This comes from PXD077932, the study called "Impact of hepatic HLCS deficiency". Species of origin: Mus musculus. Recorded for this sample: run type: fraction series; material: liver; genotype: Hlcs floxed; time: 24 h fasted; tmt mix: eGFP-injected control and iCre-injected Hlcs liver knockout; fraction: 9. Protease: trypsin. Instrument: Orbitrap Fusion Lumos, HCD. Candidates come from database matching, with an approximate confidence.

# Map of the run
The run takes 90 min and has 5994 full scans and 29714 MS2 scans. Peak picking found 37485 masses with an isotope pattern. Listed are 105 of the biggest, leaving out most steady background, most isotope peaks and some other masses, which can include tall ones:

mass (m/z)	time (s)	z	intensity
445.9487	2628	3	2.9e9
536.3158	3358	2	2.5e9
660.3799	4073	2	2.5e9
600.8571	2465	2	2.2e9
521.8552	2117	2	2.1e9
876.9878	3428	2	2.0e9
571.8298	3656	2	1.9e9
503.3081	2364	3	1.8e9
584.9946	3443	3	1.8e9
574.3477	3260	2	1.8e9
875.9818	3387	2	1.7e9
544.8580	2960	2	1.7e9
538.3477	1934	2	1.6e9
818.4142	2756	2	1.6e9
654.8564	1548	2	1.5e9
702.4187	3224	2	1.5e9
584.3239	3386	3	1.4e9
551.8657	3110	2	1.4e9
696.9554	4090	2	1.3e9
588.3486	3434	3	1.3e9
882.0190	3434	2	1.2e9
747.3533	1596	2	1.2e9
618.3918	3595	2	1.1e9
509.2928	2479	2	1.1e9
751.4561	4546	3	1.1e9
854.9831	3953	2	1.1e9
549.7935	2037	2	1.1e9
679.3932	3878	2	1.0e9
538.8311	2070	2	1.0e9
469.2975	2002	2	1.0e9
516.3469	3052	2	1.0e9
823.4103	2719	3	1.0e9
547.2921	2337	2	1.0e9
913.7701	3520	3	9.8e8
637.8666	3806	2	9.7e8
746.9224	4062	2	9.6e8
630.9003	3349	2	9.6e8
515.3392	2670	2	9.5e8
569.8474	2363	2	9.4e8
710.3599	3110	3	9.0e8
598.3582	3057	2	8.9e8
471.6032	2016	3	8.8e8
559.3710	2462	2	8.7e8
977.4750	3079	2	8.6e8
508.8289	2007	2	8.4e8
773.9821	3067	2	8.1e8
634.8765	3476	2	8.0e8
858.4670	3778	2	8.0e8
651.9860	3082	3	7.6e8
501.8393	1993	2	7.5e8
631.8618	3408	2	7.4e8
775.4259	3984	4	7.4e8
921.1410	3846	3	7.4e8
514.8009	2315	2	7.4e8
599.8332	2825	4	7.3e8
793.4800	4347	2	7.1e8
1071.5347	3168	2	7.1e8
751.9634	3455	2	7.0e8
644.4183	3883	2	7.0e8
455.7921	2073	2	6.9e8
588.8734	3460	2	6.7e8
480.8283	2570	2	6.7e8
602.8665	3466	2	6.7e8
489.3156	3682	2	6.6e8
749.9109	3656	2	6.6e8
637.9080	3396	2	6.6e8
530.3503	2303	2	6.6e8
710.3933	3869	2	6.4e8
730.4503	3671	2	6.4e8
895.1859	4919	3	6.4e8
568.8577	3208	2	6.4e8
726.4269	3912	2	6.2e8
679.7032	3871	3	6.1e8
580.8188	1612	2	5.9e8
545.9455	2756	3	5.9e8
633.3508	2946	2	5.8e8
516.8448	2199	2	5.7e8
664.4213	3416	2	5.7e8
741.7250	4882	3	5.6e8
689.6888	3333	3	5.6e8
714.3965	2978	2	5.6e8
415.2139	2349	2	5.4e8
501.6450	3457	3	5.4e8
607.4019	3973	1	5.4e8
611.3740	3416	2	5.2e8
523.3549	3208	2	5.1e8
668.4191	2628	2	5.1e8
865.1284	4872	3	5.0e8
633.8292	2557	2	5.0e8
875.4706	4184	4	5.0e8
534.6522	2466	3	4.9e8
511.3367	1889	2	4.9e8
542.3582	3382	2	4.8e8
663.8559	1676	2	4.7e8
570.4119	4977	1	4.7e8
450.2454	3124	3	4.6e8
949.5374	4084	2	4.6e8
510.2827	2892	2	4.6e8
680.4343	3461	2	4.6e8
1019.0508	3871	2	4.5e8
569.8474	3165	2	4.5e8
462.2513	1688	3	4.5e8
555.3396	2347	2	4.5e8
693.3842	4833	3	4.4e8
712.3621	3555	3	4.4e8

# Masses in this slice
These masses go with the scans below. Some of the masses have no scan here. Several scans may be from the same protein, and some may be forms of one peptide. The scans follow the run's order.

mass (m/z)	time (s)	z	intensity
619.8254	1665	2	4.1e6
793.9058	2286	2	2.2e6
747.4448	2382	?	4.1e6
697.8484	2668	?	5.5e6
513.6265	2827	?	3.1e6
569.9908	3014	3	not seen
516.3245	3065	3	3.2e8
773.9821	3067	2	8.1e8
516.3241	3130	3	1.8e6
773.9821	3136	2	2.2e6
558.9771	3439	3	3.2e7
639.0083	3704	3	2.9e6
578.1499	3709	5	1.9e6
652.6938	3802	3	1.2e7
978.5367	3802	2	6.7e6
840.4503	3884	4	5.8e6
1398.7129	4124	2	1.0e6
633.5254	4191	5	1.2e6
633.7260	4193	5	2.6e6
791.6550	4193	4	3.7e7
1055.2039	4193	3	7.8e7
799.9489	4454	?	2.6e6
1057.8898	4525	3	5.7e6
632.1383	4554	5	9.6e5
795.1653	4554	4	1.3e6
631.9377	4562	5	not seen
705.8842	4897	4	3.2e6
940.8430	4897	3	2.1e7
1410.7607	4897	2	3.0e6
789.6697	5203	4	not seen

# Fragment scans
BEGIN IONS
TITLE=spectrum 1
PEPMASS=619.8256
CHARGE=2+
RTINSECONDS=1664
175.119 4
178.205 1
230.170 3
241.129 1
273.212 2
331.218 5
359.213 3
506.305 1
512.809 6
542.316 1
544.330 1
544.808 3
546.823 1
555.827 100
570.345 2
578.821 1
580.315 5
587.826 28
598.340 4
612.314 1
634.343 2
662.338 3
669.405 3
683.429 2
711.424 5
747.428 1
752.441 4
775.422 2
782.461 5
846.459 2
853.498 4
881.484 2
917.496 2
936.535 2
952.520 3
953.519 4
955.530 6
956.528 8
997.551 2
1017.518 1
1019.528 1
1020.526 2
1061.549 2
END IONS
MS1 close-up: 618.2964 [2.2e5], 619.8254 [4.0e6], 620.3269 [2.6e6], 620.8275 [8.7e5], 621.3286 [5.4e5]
What each peak is: y1+ (175.119) | b1+ (359.213) | b4+ (662.338) | b5+ (775.422) | b6+ (846.459) | b7+ (917.496) | y7-CH4SO+ (669.405) | b4-CH4SO+ (598.340) | b5-CH4SO+ (711.424) | b6-CH4SO+ (782.461) | b7-CH4SO+ (853.498) | a1+ (331.218) | a4+ (634.343) | a5+ (747.428) | precursor-CH4SO++ (587.826) | tag ion (230.170)
Suggested sequence: [+229.1629]-EM[+15.9949]GVIAAM[+15.9949]R
P(correct): 90%
Alternatives: none
Protein: Cold shock domain-containing protein E1 (Csde1, Q91W50)

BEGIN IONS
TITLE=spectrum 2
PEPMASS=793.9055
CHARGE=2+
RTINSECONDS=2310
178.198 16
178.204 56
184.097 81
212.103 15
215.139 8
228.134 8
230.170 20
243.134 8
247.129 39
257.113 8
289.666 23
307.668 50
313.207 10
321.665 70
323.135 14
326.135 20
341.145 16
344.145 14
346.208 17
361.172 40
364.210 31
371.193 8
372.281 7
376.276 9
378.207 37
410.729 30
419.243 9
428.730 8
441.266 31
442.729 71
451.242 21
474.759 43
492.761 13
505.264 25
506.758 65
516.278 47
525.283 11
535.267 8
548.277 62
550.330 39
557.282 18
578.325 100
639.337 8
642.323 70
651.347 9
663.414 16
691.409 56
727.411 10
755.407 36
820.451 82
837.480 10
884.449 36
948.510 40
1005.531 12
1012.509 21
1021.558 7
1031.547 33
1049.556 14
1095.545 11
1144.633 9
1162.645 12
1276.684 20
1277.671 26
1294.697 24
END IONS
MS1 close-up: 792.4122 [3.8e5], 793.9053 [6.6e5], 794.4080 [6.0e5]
What each peak is: no ion series assigned
Suggested sequence: no peptide assigned

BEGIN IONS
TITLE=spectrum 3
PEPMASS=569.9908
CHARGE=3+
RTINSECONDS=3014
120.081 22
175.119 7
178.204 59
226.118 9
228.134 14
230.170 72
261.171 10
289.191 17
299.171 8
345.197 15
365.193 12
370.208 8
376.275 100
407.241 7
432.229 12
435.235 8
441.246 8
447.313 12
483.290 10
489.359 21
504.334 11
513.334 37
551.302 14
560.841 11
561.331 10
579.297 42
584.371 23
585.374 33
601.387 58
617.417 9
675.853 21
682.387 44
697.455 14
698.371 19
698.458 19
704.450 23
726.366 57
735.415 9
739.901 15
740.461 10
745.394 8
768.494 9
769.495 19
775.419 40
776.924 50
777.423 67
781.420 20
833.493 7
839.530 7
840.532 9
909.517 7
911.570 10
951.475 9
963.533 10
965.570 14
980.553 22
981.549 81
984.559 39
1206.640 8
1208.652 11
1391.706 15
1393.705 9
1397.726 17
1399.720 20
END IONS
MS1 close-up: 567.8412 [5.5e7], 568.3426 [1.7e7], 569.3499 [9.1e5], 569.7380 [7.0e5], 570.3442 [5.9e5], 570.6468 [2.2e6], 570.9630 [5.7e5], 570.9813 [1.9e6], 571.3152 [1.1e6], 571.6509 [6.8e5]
What each peak is: y1+ (376.275) | y2+ (504.334) | y3+ (601.387) | y9++ (682.387) | b1+ (345.197) | b2+ (432.229) | b3+ (579.297) | b4+ (726.366) | b6+ (951.475) | y4-NH3+ (740.461) | y6-NH3+ (965.570) | y6-NH3++ (483.290) | a3+ (551.302) | a4+ (698.371) | imm F (120.081) | tag ion (230.170)
Suggested sequence: [+229.1629]-DSFFPQRPQK[+229.1629]
P(correct): 99%
Alternatives: none
Protein: Carboxylesterase 3A (Ces3a, Q63880)

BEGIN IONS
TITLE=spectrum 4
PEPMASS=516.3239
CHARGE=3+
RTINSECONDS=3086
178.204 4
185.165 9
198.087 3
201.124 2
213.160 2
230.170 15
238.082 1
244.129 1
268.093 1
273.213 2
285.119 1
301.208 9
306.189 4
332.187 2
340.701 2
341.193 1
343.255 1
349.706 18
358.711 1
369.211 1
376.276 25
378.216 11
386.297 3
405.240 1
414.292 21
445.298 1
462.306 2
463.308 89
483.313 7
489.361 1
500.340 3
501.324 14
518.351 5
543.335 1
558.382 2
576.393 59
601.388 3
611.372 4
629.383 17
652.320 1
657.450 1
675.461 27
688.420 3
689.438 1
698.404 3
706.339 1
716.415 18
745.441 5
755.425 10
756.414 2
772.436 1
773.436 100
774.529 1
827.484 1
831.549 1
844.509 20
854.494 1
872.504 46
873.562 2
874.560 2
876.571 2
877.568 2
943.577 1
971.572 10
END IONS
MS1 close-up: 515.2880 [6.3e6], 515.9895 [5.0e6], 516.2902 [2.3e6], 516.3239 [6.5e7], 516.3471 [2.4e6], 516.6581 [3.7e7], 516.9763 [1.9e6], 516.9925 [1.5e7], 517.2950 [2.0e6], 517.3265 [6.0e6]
What each peak is: y1+ (376.276) | y2+ (463.308) | y3+ (576.393) | y4+ (675.461) | y5+ (774.529) | y6+ (831.549) | b1+ (301.208) | b2+ (414.292) | b3+ (501.324) | b4+ (629.383) | b5+ (716.415) | b6+ (773.436) | b7+ (872.504) | b8+ (971.572) | y2-H2O+ (445.298) | y3-H2O+ (558.382) | y4-H2O+ (657.450) | b3-H2O+ (483.313) | b4-H2O+ (611.372) | b5-H2O+ (698.404) | b6-H2O+ (755.425) | b6-NH3+ (756.414) | b7-H2O+ (854.494) | a1+ (273.213) | a2+ (386.297) | a4+ (601.388) | a5+ (688.420) | a6+ (745.441) | a7+ (844.509) | a8+ (943.577) | internal VI-CO (185.165) | internal IS (201.124) | internal VI (213.160) | internal SGV (244.129) | tag ion (230.170)
Suggested sequence: [+229.1629]-AISQSGVVISK[+229.1629]
P(correct): 99%
Alternatives: none
Protein: Carboxylesterase 3A (Ces3a, Q63880)

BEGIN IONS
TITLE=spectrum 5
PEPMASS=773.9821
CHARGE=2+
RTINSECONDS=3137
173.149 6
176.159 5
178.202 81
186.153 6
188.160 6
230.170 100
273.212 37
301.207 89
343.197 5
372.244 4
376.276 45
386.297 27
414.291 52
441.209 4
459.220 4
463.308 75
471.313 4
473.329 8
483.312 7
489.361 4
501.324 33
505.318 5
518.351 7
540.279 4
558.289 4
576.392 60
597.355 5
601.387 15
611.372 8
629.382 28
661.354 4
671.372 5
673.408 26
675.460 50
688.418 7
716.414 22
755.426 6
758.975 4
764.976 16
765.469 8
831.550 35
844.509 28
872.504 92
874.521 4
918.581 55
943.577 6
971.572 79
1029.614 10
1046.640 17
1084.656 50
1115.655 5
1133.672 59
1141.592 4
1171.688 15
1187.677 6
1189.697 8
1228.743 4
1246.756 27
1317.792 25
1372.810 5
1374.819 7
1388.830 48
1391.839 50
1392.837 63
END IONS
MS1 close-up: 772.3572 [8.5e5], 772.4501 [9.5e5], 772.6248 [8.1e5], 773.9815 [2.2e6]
The same neutral mass as scan 4, in a different charge state. Recurring here: that scan's b5+, b7+, b8+, y1+, y2+, y3+, y4+ and y6+.
What each peak is: y1+ (376.276) | y2+ (463.308) | y3+ (576.392) | y4+ (675.460) | y6+ (831.550) | y7+ (918.581) | y8+ (1046.640) | y9+ (1133.672) | y10+ (1246.756) | b1+ (301.207) | b2+ (414.291) | b3+ (501.324) | b4+ (629.382) | b5+ (716.414) | b7+ (872.504) | b8+ (971.572) | b9+ (1084.656) | b10+ (1171.688) | y8-NH3+ (1029.614) | y9-H2O+ (1115.655) | y10-H2O+ (1228.743) | b3-H2O+ (483.312) | b4-H2O+ (611.372) | b6-H2O+ (755.426) | a1+ (273.212) | a2+ (386.297) | a3+ (473.329) | a4+ (601.387) | a5+ (688.418) | a7+ (844.509) | a8+ (943.577) | precursor-H2O++ (764.976) | precursor-NH3++ (765.469) | internal SGVV (343.197) | tag ion (230.170)
Suggested sequence: [+229.1629]-AISQSGVVISK[+229.1629]
P(correct): 99%
Alternatives: none
Protein: Carboxylesterase 3A (Ces3a, Q63880)

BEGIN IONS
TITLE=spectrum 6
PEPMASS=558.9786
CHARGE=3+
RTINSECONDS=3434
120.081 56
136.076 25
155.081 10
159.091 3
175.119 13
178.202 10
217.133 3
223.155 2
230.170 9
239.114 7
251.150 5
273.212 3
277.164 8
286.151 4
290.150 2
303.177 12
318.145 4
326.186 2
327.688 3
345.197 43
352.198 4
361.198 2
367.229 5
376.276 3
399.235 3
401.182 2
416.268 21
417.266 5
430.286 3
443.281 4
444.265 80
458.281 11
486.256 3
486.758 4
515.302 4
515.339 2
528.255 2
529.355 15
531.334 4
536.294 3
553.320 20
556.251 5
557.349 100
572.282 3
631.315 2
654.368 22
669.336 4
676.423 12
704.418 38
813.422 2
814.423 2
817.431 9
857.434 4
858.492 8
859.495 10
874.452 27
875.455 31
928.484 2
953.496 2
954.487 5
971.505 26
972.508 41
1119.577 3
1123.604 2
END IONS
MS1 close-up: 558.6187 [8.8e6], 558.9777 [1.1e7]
What each peak is: y1+ (175.119) | y2+ (303.177) | y4+ (553.320) | y4++ (277.164) | y5+ (654.368) | y5++ (327.688) | y6+ (817.431) | y7+ (874.452) | y8+ (971.505) | y8++ (486.256) | b1+ (345.197) | b2+ (444.265) | b3+ (557.349) | b4+ (704.418) | b6+ (858.492) | y2-NH3+ (286.151) | y3-NH3+ (399.235) | y4-NH3+ (536.294) | y7-NH3+ (857.434) | y8-H2O+ (953.496) | y8-NH3+ (954.487) | a3+ (529.355) | a4+ (676.423) | internal PG (155.081) | internal HL-CO (223.155) | internal TH (239.114) | internal HL (251.150) | internal PGY (318.145) | internal THL (352.198) | internal PGYTH (556.251) | internal PGYTHL (669.336) | imm F (120.081) | imm Y (136.076) | tag ion (230.170) | y8++ iso1 (486.758)
Suggested sequence: [+229.1629]-DVLFPGYTHLQR
P(correct): 99%
Alternatives: none
Protein: Argininosuccinate lyase (Asl, Q91YI0)

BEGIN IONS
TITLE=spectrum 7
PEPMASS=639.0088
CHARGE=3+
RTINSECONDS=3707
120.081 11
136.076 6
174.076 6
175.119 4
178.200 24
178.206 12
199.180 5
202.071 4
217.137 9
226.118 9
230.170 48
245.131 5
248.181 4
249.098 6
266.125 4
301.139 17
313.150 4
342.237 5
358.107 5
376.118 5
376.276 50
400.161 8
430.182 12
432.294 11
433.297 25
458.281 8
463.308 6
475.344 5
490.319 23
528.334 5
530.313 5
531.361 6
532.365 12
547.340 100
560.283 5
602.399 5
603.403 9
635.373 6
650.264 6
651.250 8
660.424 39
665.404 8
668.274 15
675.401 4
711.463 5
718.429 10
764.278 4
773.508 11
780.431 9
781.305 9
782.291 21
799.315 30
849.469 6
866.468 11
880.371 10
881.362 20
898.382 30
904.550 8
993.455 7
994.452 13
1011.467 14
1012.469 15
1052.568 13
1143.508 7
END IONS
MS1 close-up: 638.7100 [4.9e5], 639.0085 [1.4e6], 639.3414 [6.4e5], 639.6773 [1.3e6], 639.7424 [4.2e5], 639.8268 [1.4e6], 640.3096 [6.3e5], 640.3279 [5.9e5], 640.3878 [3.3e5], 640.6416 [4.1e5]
What each peak is: y1+ (376.276) | y2+ (490.319) | y3+ (547.340) | y4+ (660.424) | y5+ (773.508) | y6+ (904.550) | b2+ (266.125) | b6+ (668.274) | b7+ (799.315) | b7++ (400.161) | b8+ (898.382) | b9+ (1011.467) | y3-NH3+ (530.313) | b2-NH3+ (249.098) | b6-H2O+ (650.264) | b6-NH3+ (651.250) | b7-H2O+ (781.305) | b7-NH3+ (782.291) | b8-H2O+ (880.371) | b8-NH3+ (881.362) | b9-H2O+ (993.455) | internal IM-CO (217.137) | internal IM (245.131) | tag ion (230.170) | b9+ iso1 (1012.469)
Suggested sequence: QHSNSNMVIMLIGNK[+229.1629]
P(correct): 99%
Alternatives: none
Protein: Ras-related protein Rab-2A (Rab2a, P53994)

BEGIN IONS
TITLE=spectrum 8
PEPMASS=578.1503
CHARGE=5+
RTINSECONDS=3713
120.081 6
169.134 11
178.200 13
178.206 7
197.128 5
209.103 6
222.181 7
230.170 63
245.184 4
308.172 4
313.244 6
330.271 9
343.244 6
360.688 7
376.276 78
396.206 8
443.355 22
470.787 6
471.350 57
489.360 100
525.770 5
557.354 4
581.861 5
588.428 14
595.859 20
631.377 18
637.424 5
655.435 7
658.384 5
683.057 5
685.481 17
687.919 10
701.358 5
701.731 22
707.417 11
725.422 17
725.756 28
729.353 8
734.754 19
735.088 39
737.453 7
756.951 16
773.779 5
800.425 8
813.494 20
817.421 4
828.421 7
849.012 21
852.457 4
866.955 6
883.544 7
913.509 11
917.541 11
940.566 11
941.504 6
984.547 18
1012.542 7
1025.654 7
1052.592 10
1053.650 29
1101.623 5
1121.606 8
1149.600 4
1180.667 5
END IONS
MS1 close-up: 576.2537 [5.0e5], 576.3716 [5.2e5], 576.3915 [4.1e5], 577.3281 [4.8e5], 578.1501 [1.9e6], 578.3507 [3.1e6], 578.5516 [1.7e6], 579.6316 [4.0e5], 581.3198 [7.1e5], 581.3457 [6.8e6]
What each peak is: y1+ (376.276) | y2+ (489.360) | y2++ (245.184) | y3+ (588.428) | y4+ (685.481) | y4++ (343.244) | y11++ (707.417) | y12++ (756.951) | y13++ (813.494) | y14++ (849.012) | y15++ (917.541) | y20+++ (773.779) | b2+ (471.350) | b4+ (655.435) | b6+ (883.544) | b7+ (940.566) | b7++ (470.787) | b8+ (1053.650) | b9++ (595.859) | b10++ (631.377) | b11++ (687.919) | b12++ (737.453) | b18+++ (701.731) | b19++ (1101.623) | b19+++ (734.754) | b4-H2O+ (637.424) | a1+ (330.271) | a2+ (443.355) | a8+ (1025.654) | internal VP-CO (169.134) | internal VP (197.128) | internal HA (209.103) | internal GLH (308.172) | tag ion (230.170) | b19+++ iso1 (735.088)
Suggested sequence: K[+229.1629]LPSVEGLHAIVVSDRDGVPVIK[+229.1629]
P(correct): 98%
Alternatives: none
Protein: Ragulator complex protein LAMTOR3 (Lamtor3, O88653)

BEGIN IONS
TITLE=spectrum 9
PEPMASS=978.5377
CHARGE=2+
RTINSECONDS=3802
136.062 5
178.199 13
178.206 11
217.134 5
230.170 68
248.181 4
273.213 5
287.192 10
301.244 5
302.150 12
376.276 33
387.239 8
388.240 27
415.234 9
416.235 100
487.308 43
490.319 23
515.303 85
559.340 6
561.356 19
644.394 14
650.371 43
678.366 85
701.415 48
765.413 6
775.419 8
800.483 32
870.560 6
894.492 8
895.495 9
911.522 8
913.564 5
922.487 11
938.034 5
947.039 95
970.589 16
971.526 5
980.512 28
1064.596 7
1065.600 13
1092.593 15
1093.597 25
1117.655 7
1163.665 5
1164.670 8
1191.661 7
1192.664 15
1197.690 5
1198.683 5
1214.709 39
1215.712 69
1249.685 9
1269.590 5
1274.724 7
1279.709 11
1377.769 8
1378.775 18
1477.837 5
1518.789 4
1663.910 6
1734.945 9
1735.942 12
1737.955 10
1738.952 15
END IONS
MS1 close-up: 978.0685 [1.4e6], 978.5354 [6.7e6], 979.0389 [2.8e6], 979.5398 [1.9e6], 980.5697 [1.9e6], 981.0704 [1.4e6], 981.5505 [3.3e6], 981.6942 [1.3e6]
What each peak is: y1+ (376.276) | y2+ (490.319) | y3+ (561.356) | y5+ (765.413) | b1+ (287.192) | b2+ (416.235) | b3+ (515.303) | b4+ (678.366) | b5+ (775.419) | b6+ (922.487) | b8+ (1092.593) | b9+ (1191.661) | y4-CH4SO+ (644.394) | y5-CH4SO+ (701.415) | y6-CH4SO+ (800.483) | y7-CH4SO+ (913.564) | y8-CH4SO+ (970.589) | y9-CH4SO+ (1117.655) | y10-CH4SO+ (1214.709) | y11-CH4SO+ (1377.769) | a2+ (388.240) | a3+ (487.308) | a4+ (650.371) | a6+ (894.492) | a8+ (1064.596) | a9+ (1163.665) | internal PFG (302.150) | internal PFGI (415.234) | tag ion (230.170) | a6+ iso1 (895.495)
Suggested sequence: [+229.1629]-GEVYPFGIVGM[+15.9949]ANK[+229.1629]
P(correct): 99%
Alternatives: none
Protein: Cold shock domain-containing protein E1 (Csde1, Q91W50)

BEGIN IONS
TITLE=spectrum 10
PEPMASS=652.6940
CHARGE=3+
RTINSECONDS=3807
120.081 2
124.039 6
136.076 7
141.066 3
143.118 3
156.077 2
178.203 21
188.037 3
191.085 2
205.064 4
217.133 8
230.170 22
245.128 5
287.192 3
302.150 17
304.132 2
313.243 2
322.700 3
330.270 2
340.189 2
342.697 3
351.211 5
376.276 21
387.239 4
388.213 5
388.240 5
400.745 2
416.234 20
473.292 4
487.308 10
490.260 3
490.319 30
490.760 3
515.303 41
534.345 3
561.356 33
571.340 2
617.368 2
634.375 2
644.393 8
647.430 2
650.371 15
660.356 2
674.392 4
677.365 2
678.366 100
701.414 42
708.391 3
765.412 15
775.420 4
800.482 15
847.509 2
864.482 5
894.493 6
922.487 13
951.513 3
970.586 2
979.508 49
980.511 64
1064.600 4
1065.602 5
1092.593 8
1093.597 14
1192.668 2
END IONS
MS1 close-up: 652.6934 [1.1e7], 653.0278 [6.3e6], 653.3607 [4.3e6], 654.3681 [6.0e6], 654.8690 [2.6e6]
Same neutral mass as scan 9, at another charge and at about the same time. Recurring here: that scan's b4+, b5+, b6+, b8+, y1+, y2+, y3+ and y5+.
What each peak is: y1+ (376.276) | y2+ (490.319) | y3+ (561.356) | y4+ (708.391) | y5+ (765.412) | y6+ (864.482) | b1+ (287.192) | b2+ (416.234) | b3+ (515.303) | b4+ (678.366) | b5+ (775.420) | b6+ (922.487) | b7+ (979.508) | b8+ (1092.593) | y2-NH3+ (473.292) | y4-CH4SO+ (644.393) | y5-CH4SO+ (701.414) | y6-CH4SO+ (800.482) | y8-CH4SO+ (970.586) | b4-H2O+ (660.356) | a2+ (388.240) | a3+ (487.308) | a4+ (650.371) | a6+ (894.493) | a7+ (951.513) | a8+ (1064.600) | internal GM[+15.9949] (205.064) | internal PF-CO (217.133) | internal PF (245.128) | internal PFG (302.150) | internal VGM[+15.9949] (304.132) | imm F (120.081) | imm Y (136.076) | tag ion (230.170) | a8+ iso1 (1065.602)
Suggested sequence: [+229.1629]-GEVYPFGIVGM[+15.9949]ANK[+229.1629]
P(correct): 99%
Alternatives: none
Protein: Cold shock domain-containing protein E1 (Csde1, Q91W50)

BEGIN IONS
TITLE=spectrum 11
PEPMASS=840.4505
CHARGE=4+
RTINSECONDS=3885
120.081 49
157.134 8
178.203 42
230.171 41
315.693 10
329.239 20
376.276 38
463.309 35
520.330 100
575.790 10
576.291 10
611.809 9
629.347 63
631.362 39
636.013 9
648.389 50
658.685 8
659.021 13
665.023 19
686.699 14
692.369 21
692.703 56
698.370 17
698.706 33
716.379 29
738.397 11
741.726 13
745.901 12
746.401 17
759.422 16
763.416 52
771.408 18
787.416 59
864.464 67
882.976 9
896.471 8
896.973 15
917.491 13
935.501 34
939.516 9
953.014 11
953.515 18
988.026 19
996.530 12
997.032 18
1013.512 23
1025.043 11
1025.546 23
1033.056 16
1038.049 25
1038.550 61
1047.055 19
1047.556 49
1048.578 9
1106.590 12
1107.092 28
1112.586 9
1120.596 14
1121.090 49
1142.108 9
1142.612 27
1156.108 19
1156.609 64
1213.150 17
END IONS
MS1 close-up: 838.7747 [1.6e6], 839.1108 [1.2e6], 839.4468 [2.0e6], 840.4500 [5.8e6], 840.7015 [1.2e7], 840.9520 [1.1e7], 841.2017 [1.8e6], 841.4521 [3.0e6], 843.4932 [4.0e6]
What each peak is: y1+ (376.276) | y2+ (463.309) | y3+ (520.330) | y4+ (648.389) | y5+ (763.416) | y6+ (864.464) | y7+ (935.501) | y8+ (1048.578) | b1+ (329.239) | b4+ (629.347) | b5+ (716.379) | b6+ (787.416) | b8+ (1013.512) | b9++ (575.790) | b12++ (745.901) | b15++ (896.471) | b16++ (953.014) | b17++ (996.530) | b18++ (1047.055) | b18+++ (698.370) | b19++ (1120.596) | b20++ (1156.108) | y4-NH3+ (631.362) | y4-H2O++ (315.693) | y7-H2O+ (917.491) | b17-NH3++ (988.026) | b18-H2O++ (1038.049) | b18-NH3++ (1038.550) | a6+ (759.422) | imm F (120.081) | tag ion (230.171) | b9++ iso1 (576.291) | b18+++ iso1 (698.706) | b12++ iso1 (746.401) | b15++ iso1 (896.973) | b16++ iso1 (953.515) | b17++ iso1 (997.032)
Suggested sequence: [+229.1629]-VANDSAPEHALRPGFLSTFALATDQGSK[+229.1629]
P(correct): 99%
Alternatives: none
Protein: Ragulator complex protein LAMTOR3 (Lamtor3, O88653)

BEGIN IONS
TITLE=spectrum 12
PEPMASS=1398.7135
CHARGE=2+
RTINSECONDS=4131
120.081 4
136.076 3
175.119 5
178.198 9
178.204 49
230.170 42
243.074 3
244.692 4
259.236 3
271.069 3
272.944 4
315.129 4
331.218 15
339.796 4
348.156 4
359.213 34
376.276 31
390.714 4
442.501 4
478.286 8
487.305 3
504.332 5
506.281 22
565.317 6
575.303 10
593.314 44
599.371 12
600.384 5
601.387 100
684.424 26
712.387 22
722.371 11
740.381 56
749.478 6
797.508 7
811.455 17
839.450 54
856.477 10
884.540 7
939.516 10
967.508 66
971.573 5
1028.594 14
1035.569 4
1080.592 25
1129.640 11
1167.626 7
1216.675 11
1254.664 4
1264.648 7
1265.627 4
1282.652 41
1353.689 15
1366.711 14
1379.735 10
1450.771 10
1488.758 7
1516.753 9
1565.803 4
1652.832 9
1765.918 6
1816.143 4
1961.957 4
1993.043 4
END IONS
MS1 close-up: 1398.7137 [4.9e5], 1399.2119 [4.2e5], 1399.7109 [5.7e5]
What each peak is: y1+ (376.276) | y2+ (504.332) | y3+ (601.387) | y7+ (1035.569) | y11++ (722.371) | b1+ (359.213) | b2+ (506.281) | b3+ (593.314) | b4+ (740.381) | b5+ (839.450) | b6+ (967.508) | b7+ (1080.592) | b8+ (1167.626) | b9+ (1282.652) | b10+ (1353.689) | b11+ (1516.753) | y2-NH3+ (487.305) | y4-CH4SO+ (684.424) | y5-CH4SO+ (797.508) | y6-CH4SO+ (884.540) | y7-CH4SO+ (971.573) | y8-CH4SO+ (1028.594) | y9-CH4SO+ (1129.640) | y10-CH4SO+ (1216.675) | y11-CH4SO+ (1379.735) | y12-CH4SO+ (1450.771) | y13-CH4SO+ (1565.803) | y14-CH4SO+ (1652.832) | y15-CH4SO+ (1765.918) | y17-CH4SO+ (1993.043) | b3-H2O+ (575.303) | b9-H2O+ (1264.648) | b9-NH3+ (1265.627) | a1+ (331.218) | a2+ (478.286) | a3+ (565.317) | a4+ (712.387) | a5+ (811.455) | a6+ (939.516) | a9+ (1254.664) | a11+ (1488.758) | precursor-CH4SO++ (1366.711) | internal SLM[+15.9949] (348.156) | imm F (120.081) | imm Y (136.076) | tag ion (230.170)
Suggested sequence: [+229.1629]-EFSFVQLSDAYSTGSSLM[+15.9949]PQK[+229.1629]
P(correct): 99%
Alternatives: none
Protein: Argininosuccinate lyase (Asl, Q91YI0)

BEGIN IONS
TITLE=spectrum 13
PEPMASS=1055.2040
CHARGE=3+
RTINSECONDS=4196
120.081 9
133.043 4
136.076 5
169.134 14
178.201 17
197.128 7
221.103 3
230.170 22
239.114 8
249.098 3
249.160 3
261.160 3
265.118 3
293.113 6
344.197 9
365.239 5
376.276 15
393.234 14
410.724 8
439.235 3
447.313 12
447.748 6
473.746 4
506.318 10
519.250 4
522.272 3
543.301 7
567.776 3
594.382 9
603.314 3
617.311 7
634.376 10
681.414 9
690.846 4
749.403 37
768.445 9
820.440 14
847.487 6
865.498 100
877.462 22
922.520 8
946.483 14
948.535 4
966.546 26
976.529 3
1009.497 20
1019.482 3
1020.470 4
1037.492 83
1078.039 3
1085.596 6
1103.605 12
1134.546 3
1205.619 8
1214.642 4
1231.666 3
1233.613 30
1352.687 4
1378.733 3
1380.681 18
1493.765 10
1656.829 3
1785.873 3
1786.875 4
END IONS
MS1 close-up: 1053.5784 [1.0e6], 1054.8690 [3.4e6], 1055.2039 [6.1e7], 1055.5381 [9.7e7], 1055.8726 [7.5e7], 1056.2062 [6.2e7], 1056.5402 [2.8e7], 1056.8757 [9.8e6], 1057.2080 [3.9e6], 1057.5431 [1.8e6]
What each peak is: y1+ (376.276) | y2+ (447.313) | y3+ (594.382) | y4+ (681.414) | y5+ (768.445) | y6+ (865.498) | y7+ (966.546) | y8+ (1103.605) | y9+ (1231.666) | y10+ (1378.733) | b1+ (393.234) | b2+ (506.318) | b3+ (634.376) | b4+ (749.403) | b5+ (820.440) | b6+ (877.462) | b7+ (1037.492) | b8+ (1134.546) | b9+ (1233.613) | b10+ (1380.681) | b11+ (1493.765) | b12+ (1656.829) | b13+ (1785.873) | y6-H2O+ (847.487) | y7-H2O+ (948.535) | y8-H2O+ (1085.596) | y8-H2O++ (543.301) | y9-NH3+ (1214.642) | b7-H2O+ (1019.482) | b7-NH3+ (1020.470) | a1+ (365.239) | a7+ (1009.497) | a9+ (1205.619) | a10+ (1352.687) | internal PV-CO (169.134) | internal PV (197.128) | internal HT-H2O (221.103) | internal HT (239.114) | internal FL (261.160) | internal YE-CO (265.118) | internal YE (293.113) | internal PVF (344.197) | imm F (120.081) | imm C(cam) (133.043) | imm Y (136.076) | tag ion (230.170) | b13+ iso1 (1786.875)
Suggested sequence: [+229.1629]-YLQDAGC[+57.0215]PVFLYEFQHTPSSFAK[+229.1629]
P(correct): 99%
Alternatives: none
Protein: Carboxylesterase 3A (Ces3a, Q63880)

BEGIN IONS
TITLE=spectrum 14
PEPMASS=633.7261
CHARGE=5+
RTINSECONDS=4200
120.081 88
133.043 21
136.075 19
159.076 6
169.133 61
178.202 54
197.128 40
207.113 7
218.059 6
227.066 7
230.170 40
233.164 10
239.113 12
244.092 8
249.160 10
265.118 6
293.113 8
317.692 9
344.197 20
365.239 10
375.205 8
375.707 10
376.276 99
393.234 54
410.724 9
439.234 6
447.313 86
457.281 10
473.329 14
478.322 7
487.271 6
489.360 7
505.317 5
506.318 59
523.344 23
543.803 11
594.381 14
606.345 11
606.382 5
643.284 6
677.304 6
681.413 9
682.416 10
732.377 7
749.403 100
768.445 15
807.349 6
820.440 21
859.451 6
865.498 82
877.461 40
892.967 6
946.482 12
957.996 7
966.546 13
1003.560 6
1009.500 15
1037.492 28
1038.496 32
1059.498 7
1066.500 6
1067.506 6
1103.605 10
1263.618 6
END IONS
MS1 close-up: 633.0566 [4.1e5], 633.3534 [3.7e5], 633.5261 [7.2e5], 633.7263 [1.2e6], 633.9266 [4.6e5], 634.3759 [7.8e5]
What each peak is: y1+ (376.276) | y2+ (447.313) | y3+ (594.381) | y4+ (681.413) | y5+ (768.445) | y6+ (865.498) | y7+ (966.546) | y8+ (1103.605) | b1+ (393.234) | b2+ (506.318) | b4+ (749.403) | b5+ (820.440) | b6+ (877.461) | b7+ (1037.492) | b4-NH3+ (732.377) | b6-H2O+ (859.451) | a1+ (365.239) | a2+ (478.322) | a3+ (606.382) | a7+ (1009.500) | internal PV-CO (169.133) | internal PV (197.128) | internal GC[+57.0215] (218.059) | internal HT (239.113) | internal QD (244.092) | internal YE-CO (265.118) | internal YE (293.113) | internal PVF (344.197) | internal PVFL (457.281) | imm F (120.081) | imm C(cam) (133.043) | imm Y (136.075) | tag ion (230.170) | y4+ iso1 (682.416) | b7+ iso1 (1038.496)
Suggested sequence: [+229.1629]-YLQDAGC[+57.0215]PVFLYEFQHTPSSFAK[+229.1629] at M+1
P(correct): 99%
Alternatives: none
Protein: Carboxylesterase 3A (Ces3a, Q63880)

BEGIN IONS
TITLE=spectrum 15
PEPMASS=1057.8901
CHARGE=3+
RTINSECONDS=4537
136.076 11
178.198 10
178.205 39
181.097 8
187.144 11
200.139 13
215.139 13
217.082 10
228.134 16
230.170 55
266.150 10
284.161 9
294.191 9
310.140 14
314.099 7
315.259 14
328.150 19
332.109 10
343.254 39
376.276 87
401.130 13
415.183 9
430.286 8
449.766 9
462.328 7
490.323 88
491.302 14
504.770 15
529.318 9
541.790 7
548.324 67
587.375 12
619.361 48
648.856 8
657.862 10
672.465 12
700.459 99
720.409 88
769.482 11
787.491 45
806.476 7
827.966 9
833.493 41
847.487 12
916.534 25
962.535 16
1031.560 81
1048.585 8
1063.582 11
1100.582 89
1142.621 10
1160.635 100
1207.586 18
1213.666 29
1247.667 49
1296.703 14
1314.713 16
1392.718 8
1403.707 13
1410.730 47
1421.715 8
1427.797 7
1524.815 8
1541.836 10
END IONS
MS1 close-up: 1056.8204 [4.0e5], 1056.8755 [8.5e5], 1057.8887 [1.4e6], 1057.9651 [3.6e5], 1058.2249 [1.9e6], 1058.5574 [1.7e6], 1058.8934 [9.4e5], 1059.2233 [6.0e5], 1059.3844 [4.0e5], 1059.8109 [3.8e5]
What each peak is: no ion series assigned
Suggested sequence: no reliable match

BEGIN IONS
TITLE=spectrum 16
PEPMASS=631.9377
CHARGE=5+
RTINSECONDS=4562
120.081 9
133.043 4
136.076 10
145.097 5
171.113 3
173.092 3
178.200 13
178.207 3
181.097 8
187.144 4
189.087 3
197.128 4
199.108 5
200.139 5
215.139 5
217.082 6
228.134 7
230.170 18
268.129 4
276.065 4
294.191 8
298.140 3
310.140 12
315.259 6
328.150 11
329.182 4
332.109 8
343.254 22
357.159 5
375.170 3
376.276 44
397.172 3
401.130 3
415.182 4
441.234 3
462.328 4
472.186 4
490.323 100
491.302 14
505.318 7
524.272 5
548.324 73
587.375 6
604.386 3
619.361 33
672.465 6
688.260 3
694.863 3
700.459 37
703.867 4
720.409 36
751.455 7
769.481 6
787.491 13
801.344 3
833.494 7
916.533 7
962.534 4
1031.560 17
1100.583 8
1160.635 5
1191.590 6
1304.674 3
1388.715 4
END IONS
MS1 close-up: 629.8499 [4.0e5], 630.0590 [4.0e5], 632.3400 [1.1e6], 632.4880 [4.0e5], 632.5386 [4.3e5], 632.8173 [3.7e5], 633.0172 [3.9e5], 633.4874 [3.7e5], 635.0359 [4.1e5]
What each peak is: y1+ (376.276) | y2+ (491.302) | y3+ (548.324) | y4+ (619.361) | y5+ (720.409) | y6+ (833.494) | y7+ (962.534) | y9+ (1160.635) | b1+ (343.254) | b2+ (490.323) | b3+ (587.375) | b4+ (700.459) | b5+ (787.491) | b6+ (916.533) | b7+ (1031.560) | b8+ (1191.590) | b9+ (1304.674) | b5-H2O+ (769.481) | a1+ (315.259) | a2+ (462.328) | a4+ (672.465) | internal TA-CO (145.097) | internal PT-CO (171.113) | internal TA (173.092) | internal PT-H2O (181.097) | internal LT-CO (187.144) | internal SE-CO (189.087) | internal LT-H2O (197.128) | internal PT (199.108) | internal LN-CO (200.139) | internal LT (215.139) | internal SE (217.082) | internal LN (228.134) | internal DC[+57.0215] (276.065) | internal PTE-H2O (310.140) | internal PTE (328.150) | internal TLN (329.182) | internal SED (332.109) | internal C[+57.0215]LT-H2O (357.159) | internal C[+57.0215]LT (375.170) | internal SPTE (415.182) | internal PTEI (441.234) | imm F (120.081) | imm C(cam) (133.043) | imm Y (136.076) | tag ion (230.170)
Suggested sequence: [+229.1629]-IFPISEDC[+57.0215]LTLNIYSPTEITAGDK[+229.1629]
P(correct): 99%
Alternatives: none
Protein: Carboxylesterase 3A (Ces3a, Q63880) (or a close relative)

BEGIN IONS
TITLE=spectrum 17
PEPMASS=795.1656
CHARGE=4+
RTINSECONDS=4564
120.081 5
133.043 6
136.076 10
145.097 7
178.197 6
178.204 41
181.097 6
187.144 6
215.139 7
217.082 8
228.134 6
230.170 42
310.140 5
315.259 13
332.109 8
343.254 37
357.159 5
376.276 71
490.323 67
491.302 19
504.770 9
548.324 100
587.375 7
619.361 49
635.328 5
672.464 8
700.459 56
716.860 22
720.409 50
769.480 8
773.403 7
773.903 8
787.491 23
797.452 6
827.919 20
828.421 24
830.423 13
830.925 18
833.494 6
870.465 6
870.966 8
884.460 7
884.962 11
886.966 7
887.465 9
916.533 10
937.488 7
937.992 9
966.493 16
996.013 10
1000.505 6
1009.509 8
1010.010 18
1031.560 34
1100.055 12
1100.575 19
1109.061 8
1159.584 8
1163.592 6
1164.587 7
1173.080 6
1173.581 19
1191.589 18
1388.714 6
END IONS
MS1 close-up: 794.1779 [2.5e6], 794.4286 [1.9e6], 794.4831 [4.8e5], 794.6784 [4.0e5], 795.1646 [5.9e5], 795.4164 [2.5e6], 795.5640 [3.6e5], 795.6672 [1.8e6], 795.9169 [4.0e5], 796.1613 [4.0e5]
Relative to scan 16, this peptide measures about 21.98 Da heavier. Recurring here: scan 16's b7+, b8+, y1+, y2+, y3+, y4+, y5+ and y6+.
What each peak is: y1+ (376.276) | y2+ (491.302) | y3+ (548.324) | y4+ (619.361) | y5+ (720.409) | y6+ (833.494) | y10++ (635.328) | y11++ (716.860) | y12++ (773.403) | y13++ (830.423) | y14++ (886.966) | y15++ (937.488) | b1+ (343.254) | b2+ (490.323) | b3+ (587.375) | b4+ (700.459) | b5+ (787.491) | b6+ (916.533) | b7+ (1031.560) | b8+ (1191.589) | b5-H2O+ (769.480) | b8-H2O+ (1173.581) | a1+ (315.259) | a4+ (672.464) | a8+ (1163.592) | internal LT-CO (187.144) | internal LT (215.139) | internal SE (217.082) | internal LN (228.134) | internal SED (332.109) | imm F (120.081) | imm C(cam) (133.043) | imm Y (136.076) | tag ion (230.170) | y12++ iso1 (773.903) | y13++ iso1 (830.925) | y14++ iso1 (887.465) | y15++ iso1 (937.992) | a8+ iso1 (1164.587)
Suggested sequence: [+229.1629]-IFPISEDC[+57.0215]LTLNIYSPTEITAGDK[+229.1629] and a sodium ion in place of a proton (+21.982 Da), position not fixed by the fragments
P(correct): 90%
Alternatives: none
Protein: Carboxylesterase 3A (Ces3a, Q63880) (or a close relative)

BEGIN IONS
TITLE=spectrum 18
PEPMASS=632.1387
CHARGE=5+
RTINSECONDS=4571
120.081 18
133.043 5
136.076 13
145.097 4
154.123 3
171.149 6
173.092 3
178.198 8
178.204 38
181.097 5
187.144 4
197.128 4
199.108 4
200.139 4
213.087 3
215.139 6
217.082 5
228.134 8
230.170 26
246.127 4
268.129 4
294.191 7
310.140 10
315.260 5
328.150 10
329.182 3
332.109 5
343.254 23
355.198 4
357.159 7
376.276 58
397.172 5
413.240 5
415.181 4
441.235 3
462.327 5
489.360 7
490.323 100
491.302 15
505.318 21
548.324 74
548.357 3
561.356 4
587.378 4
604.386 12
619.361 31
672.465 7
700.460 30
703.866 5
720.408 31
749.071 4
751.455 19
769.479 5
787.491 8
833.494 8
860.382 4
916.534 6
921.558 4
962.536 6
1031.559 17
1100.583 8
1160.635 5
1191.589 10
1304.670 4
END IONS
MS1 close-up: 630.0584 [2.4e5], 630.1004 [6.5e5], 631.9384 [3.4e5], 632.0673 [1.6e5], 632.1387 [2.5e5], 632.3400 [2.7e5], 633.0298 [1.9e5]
What each peak is: y1+ (376.276) | y2+ (491.302) | y3+ (548.324) | y4+ (619.361) | y5+ (720.408) | y6+ (833.494) | y7+ (962.536) | y9+ (1160.635) | b1+ (343.254) | b2+ (490.323) | b3+ (587.378) | b4+ (700.460) | b5+ (787.491) | b6+ (916.534) | b7+ (1031.559) | b8+ (1191.589) | b9+ (1304.670) | b5-H2O+ (769.479) | a1+ (315.260) | a2+ (462.327) | a4+ (672.465) | internal TA-CO (145.097) | internal TA (173.092) | internal PT-H2O (181.097) | internal LT-CO (187.144) | internal LT-H2O (197.128) | internal PT (199.108) | internal LN-CO (200.139) | internal LT (215.139) | internal SE (217.082) | internal LN (228.134) | internal PTE-H2O (310.140) | internal PTE (328.150) | internal TLN (329.182) | internal SED (332.109) | internal SPTE (415.181) | internal PTEI (441.235) | imm F (120.081) | imm C(cam) (133.043) | imm Y (136.076) | tag ion (230.170)
Suggested sequence: [+229.1629]-IFPISEDC[+57.0215]LTLNIYSPTEITAGDK[+229.1629] at M+1
P(correct): 99%
Alternatives: none
Protein: Carboxylesterase 3A (Ces3a, Q63880) (or a close relative)

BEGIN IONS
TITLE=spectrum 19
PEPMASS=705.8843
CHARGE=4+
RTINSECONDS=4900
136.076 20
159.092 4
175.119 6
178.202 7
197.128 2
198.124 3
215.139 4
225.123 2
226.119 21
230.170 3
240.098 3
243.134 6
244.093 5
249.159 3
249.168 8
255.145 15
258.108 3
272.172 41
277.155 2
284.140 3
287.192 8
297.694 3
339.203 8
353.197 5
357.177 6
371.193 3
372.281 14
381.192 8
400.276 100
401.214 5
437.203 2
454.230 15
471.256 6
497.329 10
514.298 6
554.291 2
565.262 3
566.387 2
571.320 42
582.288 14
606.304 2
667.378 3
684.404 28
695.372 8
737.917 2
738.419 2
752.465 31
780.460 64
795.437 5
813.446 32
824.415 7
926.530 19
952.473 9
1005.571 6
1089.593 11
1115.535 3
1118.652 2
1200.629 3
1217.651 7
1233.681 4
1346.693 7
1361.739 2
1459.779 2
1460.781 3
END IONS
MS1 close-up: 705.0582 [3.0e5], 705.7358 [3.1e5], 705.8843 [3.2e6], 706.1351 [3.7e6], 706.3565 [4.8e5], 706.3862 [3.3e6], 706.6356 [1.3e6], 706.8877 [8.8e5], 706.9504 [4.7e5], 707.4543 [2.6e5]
What each peak is: y1+ (175.119) | y2+ (272.172) | y3+ (401.214) | y4+ (514.298) | y5+ (571.320) | y6+ (684.404) | y7+ (813.446) | y8+ (926.530) | y9+ (1089.593) | y10+ (1217.651) | y11+ (1346.693) | y12+ (1459.779) | b1+ (287.192) | b2+ (400.276) | b3+ (497.329) | b5+ (780.460) | b7+ (1005.571) | b8+ (1118.652) | b9+ (1233.681) | b10+ (1361.739) | y2-NH3+ (255.145) | y5-NH3+ (554.291) | y5-H2O++ (277.155) | y6-NH3+ (667.378) | y7-H2O+ (795.437) | y10-NH3+ (1200.629) | a2+ (372.281) | a5+ (752.465) | internal PQ-CO (198.124) | internal LE-CO (215.139) | internal LE-H2O (225.123) | internal PQ (226.119) | internal EQ-H2O (240.098) | internal LE (243.134) | internal N[+0.9840]Q (244.093) | internal EQ (258.108) | internal PW (284.140) | internal PQL (339.203) | internal QLN[+0.9840] (357.177) | internal QLE (371.193) | internal PPW (381.192) | internal PQLN[+0.9840] (454.230) | internal PQLN[+0.9840]Q (582.288) | internal PPWPQ (606.304) | internal PQLN[+0.9840]QL (695.372) | imm Y (136.076) | imm W (159.092) | tag ion (230.170) | y12+ iso1 (1460.781)
Suggested sequence: [+229.1629]-GLPPWPQLN[+0.9840]QLEQYLEIGLEPR
P(correct): 98%
Alternatives: none
Protein: Carboxylesterase 3A (Ces3a, Q63880)

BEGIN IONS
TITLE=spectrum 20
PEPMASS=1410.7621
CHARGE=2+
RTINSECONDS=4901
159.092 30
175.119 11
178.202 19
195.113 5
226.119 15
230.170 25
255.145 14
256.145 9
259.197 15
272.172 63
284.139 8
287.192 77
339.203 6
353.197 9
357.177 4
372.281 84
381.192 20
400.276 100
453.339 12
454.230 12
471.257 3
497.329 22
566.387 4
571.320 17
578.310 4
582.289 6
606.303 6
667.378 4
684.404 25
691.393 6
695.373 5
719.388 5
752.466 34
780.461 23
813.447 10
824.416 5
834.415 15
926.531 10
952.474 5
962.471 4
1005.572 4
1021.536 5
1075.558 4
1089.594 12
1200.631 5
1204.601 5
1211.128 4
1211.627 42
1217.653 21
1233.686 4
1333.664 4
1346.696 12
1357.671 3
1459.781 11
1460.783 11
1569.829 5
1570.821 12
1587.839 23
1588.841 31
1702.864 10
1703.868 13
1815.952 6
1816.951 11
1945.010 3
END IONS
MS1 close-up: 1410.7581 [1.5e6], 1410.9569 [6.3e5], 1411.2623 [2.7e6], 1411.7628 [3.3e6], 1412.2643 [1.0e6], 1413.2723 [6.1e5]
Same neutral mass as scan 19, in a different charge state and at about the same time. Recurring here: that scan's y5+, y6+, y7+, y8+, y9+, y10+, y11+ and y12+.
What each peak is: y1+ (175.119) | y2+ (272.172) | y5+ (571.320) | y6+ (684.404) | y7+ (813.447) | y8+ (926.531) | y9+ (1089.594) | y10+ (1217.653) | y11+ (1346.696) | y12+ (1459.781) | y13+ (1587.839) | y14+ (1702.864) | y15+ (1815.952) | y20++ (1211.128) | b1+ (287.192) | b2+ (400.276) | b3+ (497.329) | b5+ (780.461) | b7+ (1005.572) | b9+ (1233.686) | y2-NH3+ (255.145) | y6-NH3+ (667.378) | y10-NH3+ (1200.631) | y13-H2O+ (1569.829) | y13-NH3+ (1570.821) | a1+ (259.197) | a2+ (372.281) | a5+ (752.466) | internal PP (195.113) | internal PQ (226.119) | internal PW-CO (256.145) | internal PW (284.139) | internal PQL (339.203) | internal QLN[+0.9840] (357.177) | internal PPW (381.192) | internal PQLN[+0.9840] (454.230) | internal PQLN[+0.9840]Q (582.289) | internal PPWPQ (606.303) | internal PQLN[+0.9840]QL (695.373) | internal PPWPQL (719.388) | imm W (159.092) | tag ion (230.170) | y12+ iso1 (1460.783) | y13+ iso1 (1588.841) | y14+ iso1 (1703.868) | y15+ iso1 (1816.951)
Suggested sequence: [+229.1629]-GLPPWPQLN[+0.9840]QLEQYLEIGLEPR
P(correct): 99%
Alternatives: none
Protein: Carboxylesterase 3A (Ces3a, Q63880)

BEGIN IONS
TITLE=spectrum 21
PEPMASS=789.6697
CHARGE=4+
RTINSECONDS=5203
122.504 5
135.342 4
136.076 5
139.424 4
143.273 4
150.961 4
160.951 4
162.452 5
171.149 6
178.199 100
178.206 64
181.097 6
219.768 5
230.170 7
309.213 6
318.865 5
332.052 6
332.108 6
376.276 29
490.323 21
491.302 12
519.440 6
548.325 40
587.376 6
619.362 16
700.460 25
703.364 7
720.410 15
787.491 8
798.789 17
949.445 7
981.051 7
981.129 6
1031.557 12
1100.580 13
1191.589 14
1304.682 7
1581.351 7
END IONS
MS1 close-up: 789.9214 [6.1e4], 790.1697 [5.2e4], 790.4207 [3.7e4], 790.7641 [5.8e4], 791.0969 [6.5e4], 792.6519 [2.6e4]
The same neutral mass as scan 16, in a different charge state, but 11 min later. Recurring here: that scan's b7+, b8+, b9+, y1+, y2+, y3+, y4+ and y5+.
What each peak is: y1+ (376.276) | y2+ (491.302) | y3+ (548.325) | y4+ (619.362) | y5+ (720.410) | b2+ (490.323) | b3+ (587.376) | b4+ (700.460) | b5+ (787.491) | b7+ (1031.557) | b8+ (1191.589) | b9+ (1304.682) | internal SED (332.108) | imm Y (136.076) | tag ion (230.170)
Suggested sequence: [+229.1629]-IFPISEDC[+57.0215]LTLNIYSPTEITAGDK[+229.1629]
P(correct): 99%
Alternatives: none
Protein: Carboxylesterase 3A (Ces3a, Q63880) (or a close relative)

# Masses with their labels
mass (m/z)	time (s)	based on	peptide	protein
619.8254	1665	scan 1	[+229.1629]-EM[+15.9949]GVIAAM[+15.9949]R	Csde1
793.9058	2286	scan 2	no label	-
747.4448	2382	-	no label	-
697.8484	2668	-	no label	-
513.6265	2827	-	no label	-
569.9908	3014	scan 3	[+229.1629]-DSFFPQRPQK[+229.1629]	Ces3a
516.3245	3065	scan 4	[+229.1629]-AISQSGVVISK[+229.1629]	Ces3a
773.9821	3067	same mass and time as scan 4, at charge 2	[+229.1629]-AISQSGVVISK[+229.1629]	Ces3a
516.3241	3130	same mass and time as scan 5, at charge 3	[+229.1629]-AISQSGVVISK[+229.1629]	Ces3a
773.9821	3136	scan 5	[+229.1629]-AISQSGVVISK[+229.1629]	Ces3a
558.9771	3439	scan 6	[+229.1629]-DVLFPGYTHLQR	Asl
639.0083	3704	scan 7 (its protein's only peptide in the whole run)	QHSNSNMVIMLIGNK[+229.1629]	Rab2a (rests on one peptide)
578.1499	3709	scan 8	K[+229.1629]LPSVEGLHAIVVSDRDGVPVIK[+229.1629]	Lamtor3
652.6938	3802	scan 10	[+229.1629]-GEVYPFGIVGM[+15.9949]ANK[+229.1629]	Csde1
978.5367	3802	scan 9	[+229.1629]-GEVYPFGIVGM[+15.9949]ANK[+229.1629]	Csde1
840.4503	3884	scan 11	[+229.1629]-VANDSAPEHALRPGFLSTFALATDQGSK[+229.1629]	Lamtor3
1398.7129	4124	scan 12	[+229.1629]-EFSFVQLSDAYSTGSSLM[+15.9949]PQK[+229.1629]	Asl
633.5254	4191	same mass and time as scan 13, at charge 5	[+229.1629]-YLQDAGC[+57.0215]PVFLYEFQHTPSSFAK[+229.1629]	Ces3a
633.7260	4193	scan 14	[+229.1629]-YLQDAGC[+57.0215]PVFLYEFQHTPSSFAK[+229.1629] at M+1	Ces3a
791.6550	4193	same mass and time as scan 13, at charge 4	[+229.1629]-YLQDAGC[+57.0215]PVFLYEFQHTPSSFAK[+229.1629]	Ces3a
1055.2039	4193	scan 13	[+229.1629]-YLQDAGC[+57.0215]PVFLYEFQHTPSSFAK[+229.1629]	Ces3a
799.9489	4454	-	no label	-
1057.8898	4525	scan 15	no label	-
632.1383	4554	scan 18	[+229.1629]-IFPISEDC[+57.0215]LTLNIYSPTEITAGDK[+229.1629] at M+1	Ces3a (or a close relative)
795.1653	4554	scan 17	[+229.1629]-IFPISEDC[+57.0215]LTLNIYSPTEITAGDK[+229.1629] with a sodium ion in place of a proton (+21.982 Da) (unlocalised)	Ces3a (or a close relative)
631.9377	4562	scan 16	[+229.1629]-IFPISEDC[+57.0215]LTLNIYSPTEITAGDK[+229.1629]	Ces3a (or a close relative)
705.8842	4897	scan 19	[+229.1629]-GLPPWPQLN[+0.9840]QLEQYLEIGLEPR	Ces3a
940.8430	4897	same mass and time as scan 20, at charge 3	[+229.1629]-GLPPWPQLN[+0.9840]QLEQYLEIGLEPR	Ces3a
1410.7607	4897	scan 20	[+229.1629]-GLPPWPQLN[+0.9840]QLEQYLEIGLEPR	Ces3a
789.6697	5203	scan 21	[+229.1629]-IFPISEDC[+57.0215]LTLNIYSPTEITAGDK[+229.1629]	Ces3a (or a close relative)

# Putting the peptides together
- Scans 1, 9 and 10: 2 peptides of Cold shock domain-containing protein E1 (Csde1, Q91W50). These scans cover residues 349-357 and 629-642 of its 798 residues.
- Scans 3, 4, 5, 13, 14, 16, 17, 18, 19, 20 and 21: 5 peptides of Carboxylesterase 3A (Ces3a, Q63880). These scans cover residues 120-143, 254-264, 318-327, 428-450 and 513-534 of its 571 residues. 1 of the peptides could also come from a close relative.
- Scans 6 and 12: 2 peptides of Argininosuccinate lyase (Asl, Q91YI0). These scans cover residues 152-163 and 267-287 of its 464 residues.
- Scans 8 and 11: 2 peptides of Ragulator complex protein LAMTOR3 (Lamtor3, O88653). These scans cover residues 12-62 of its 124 residues.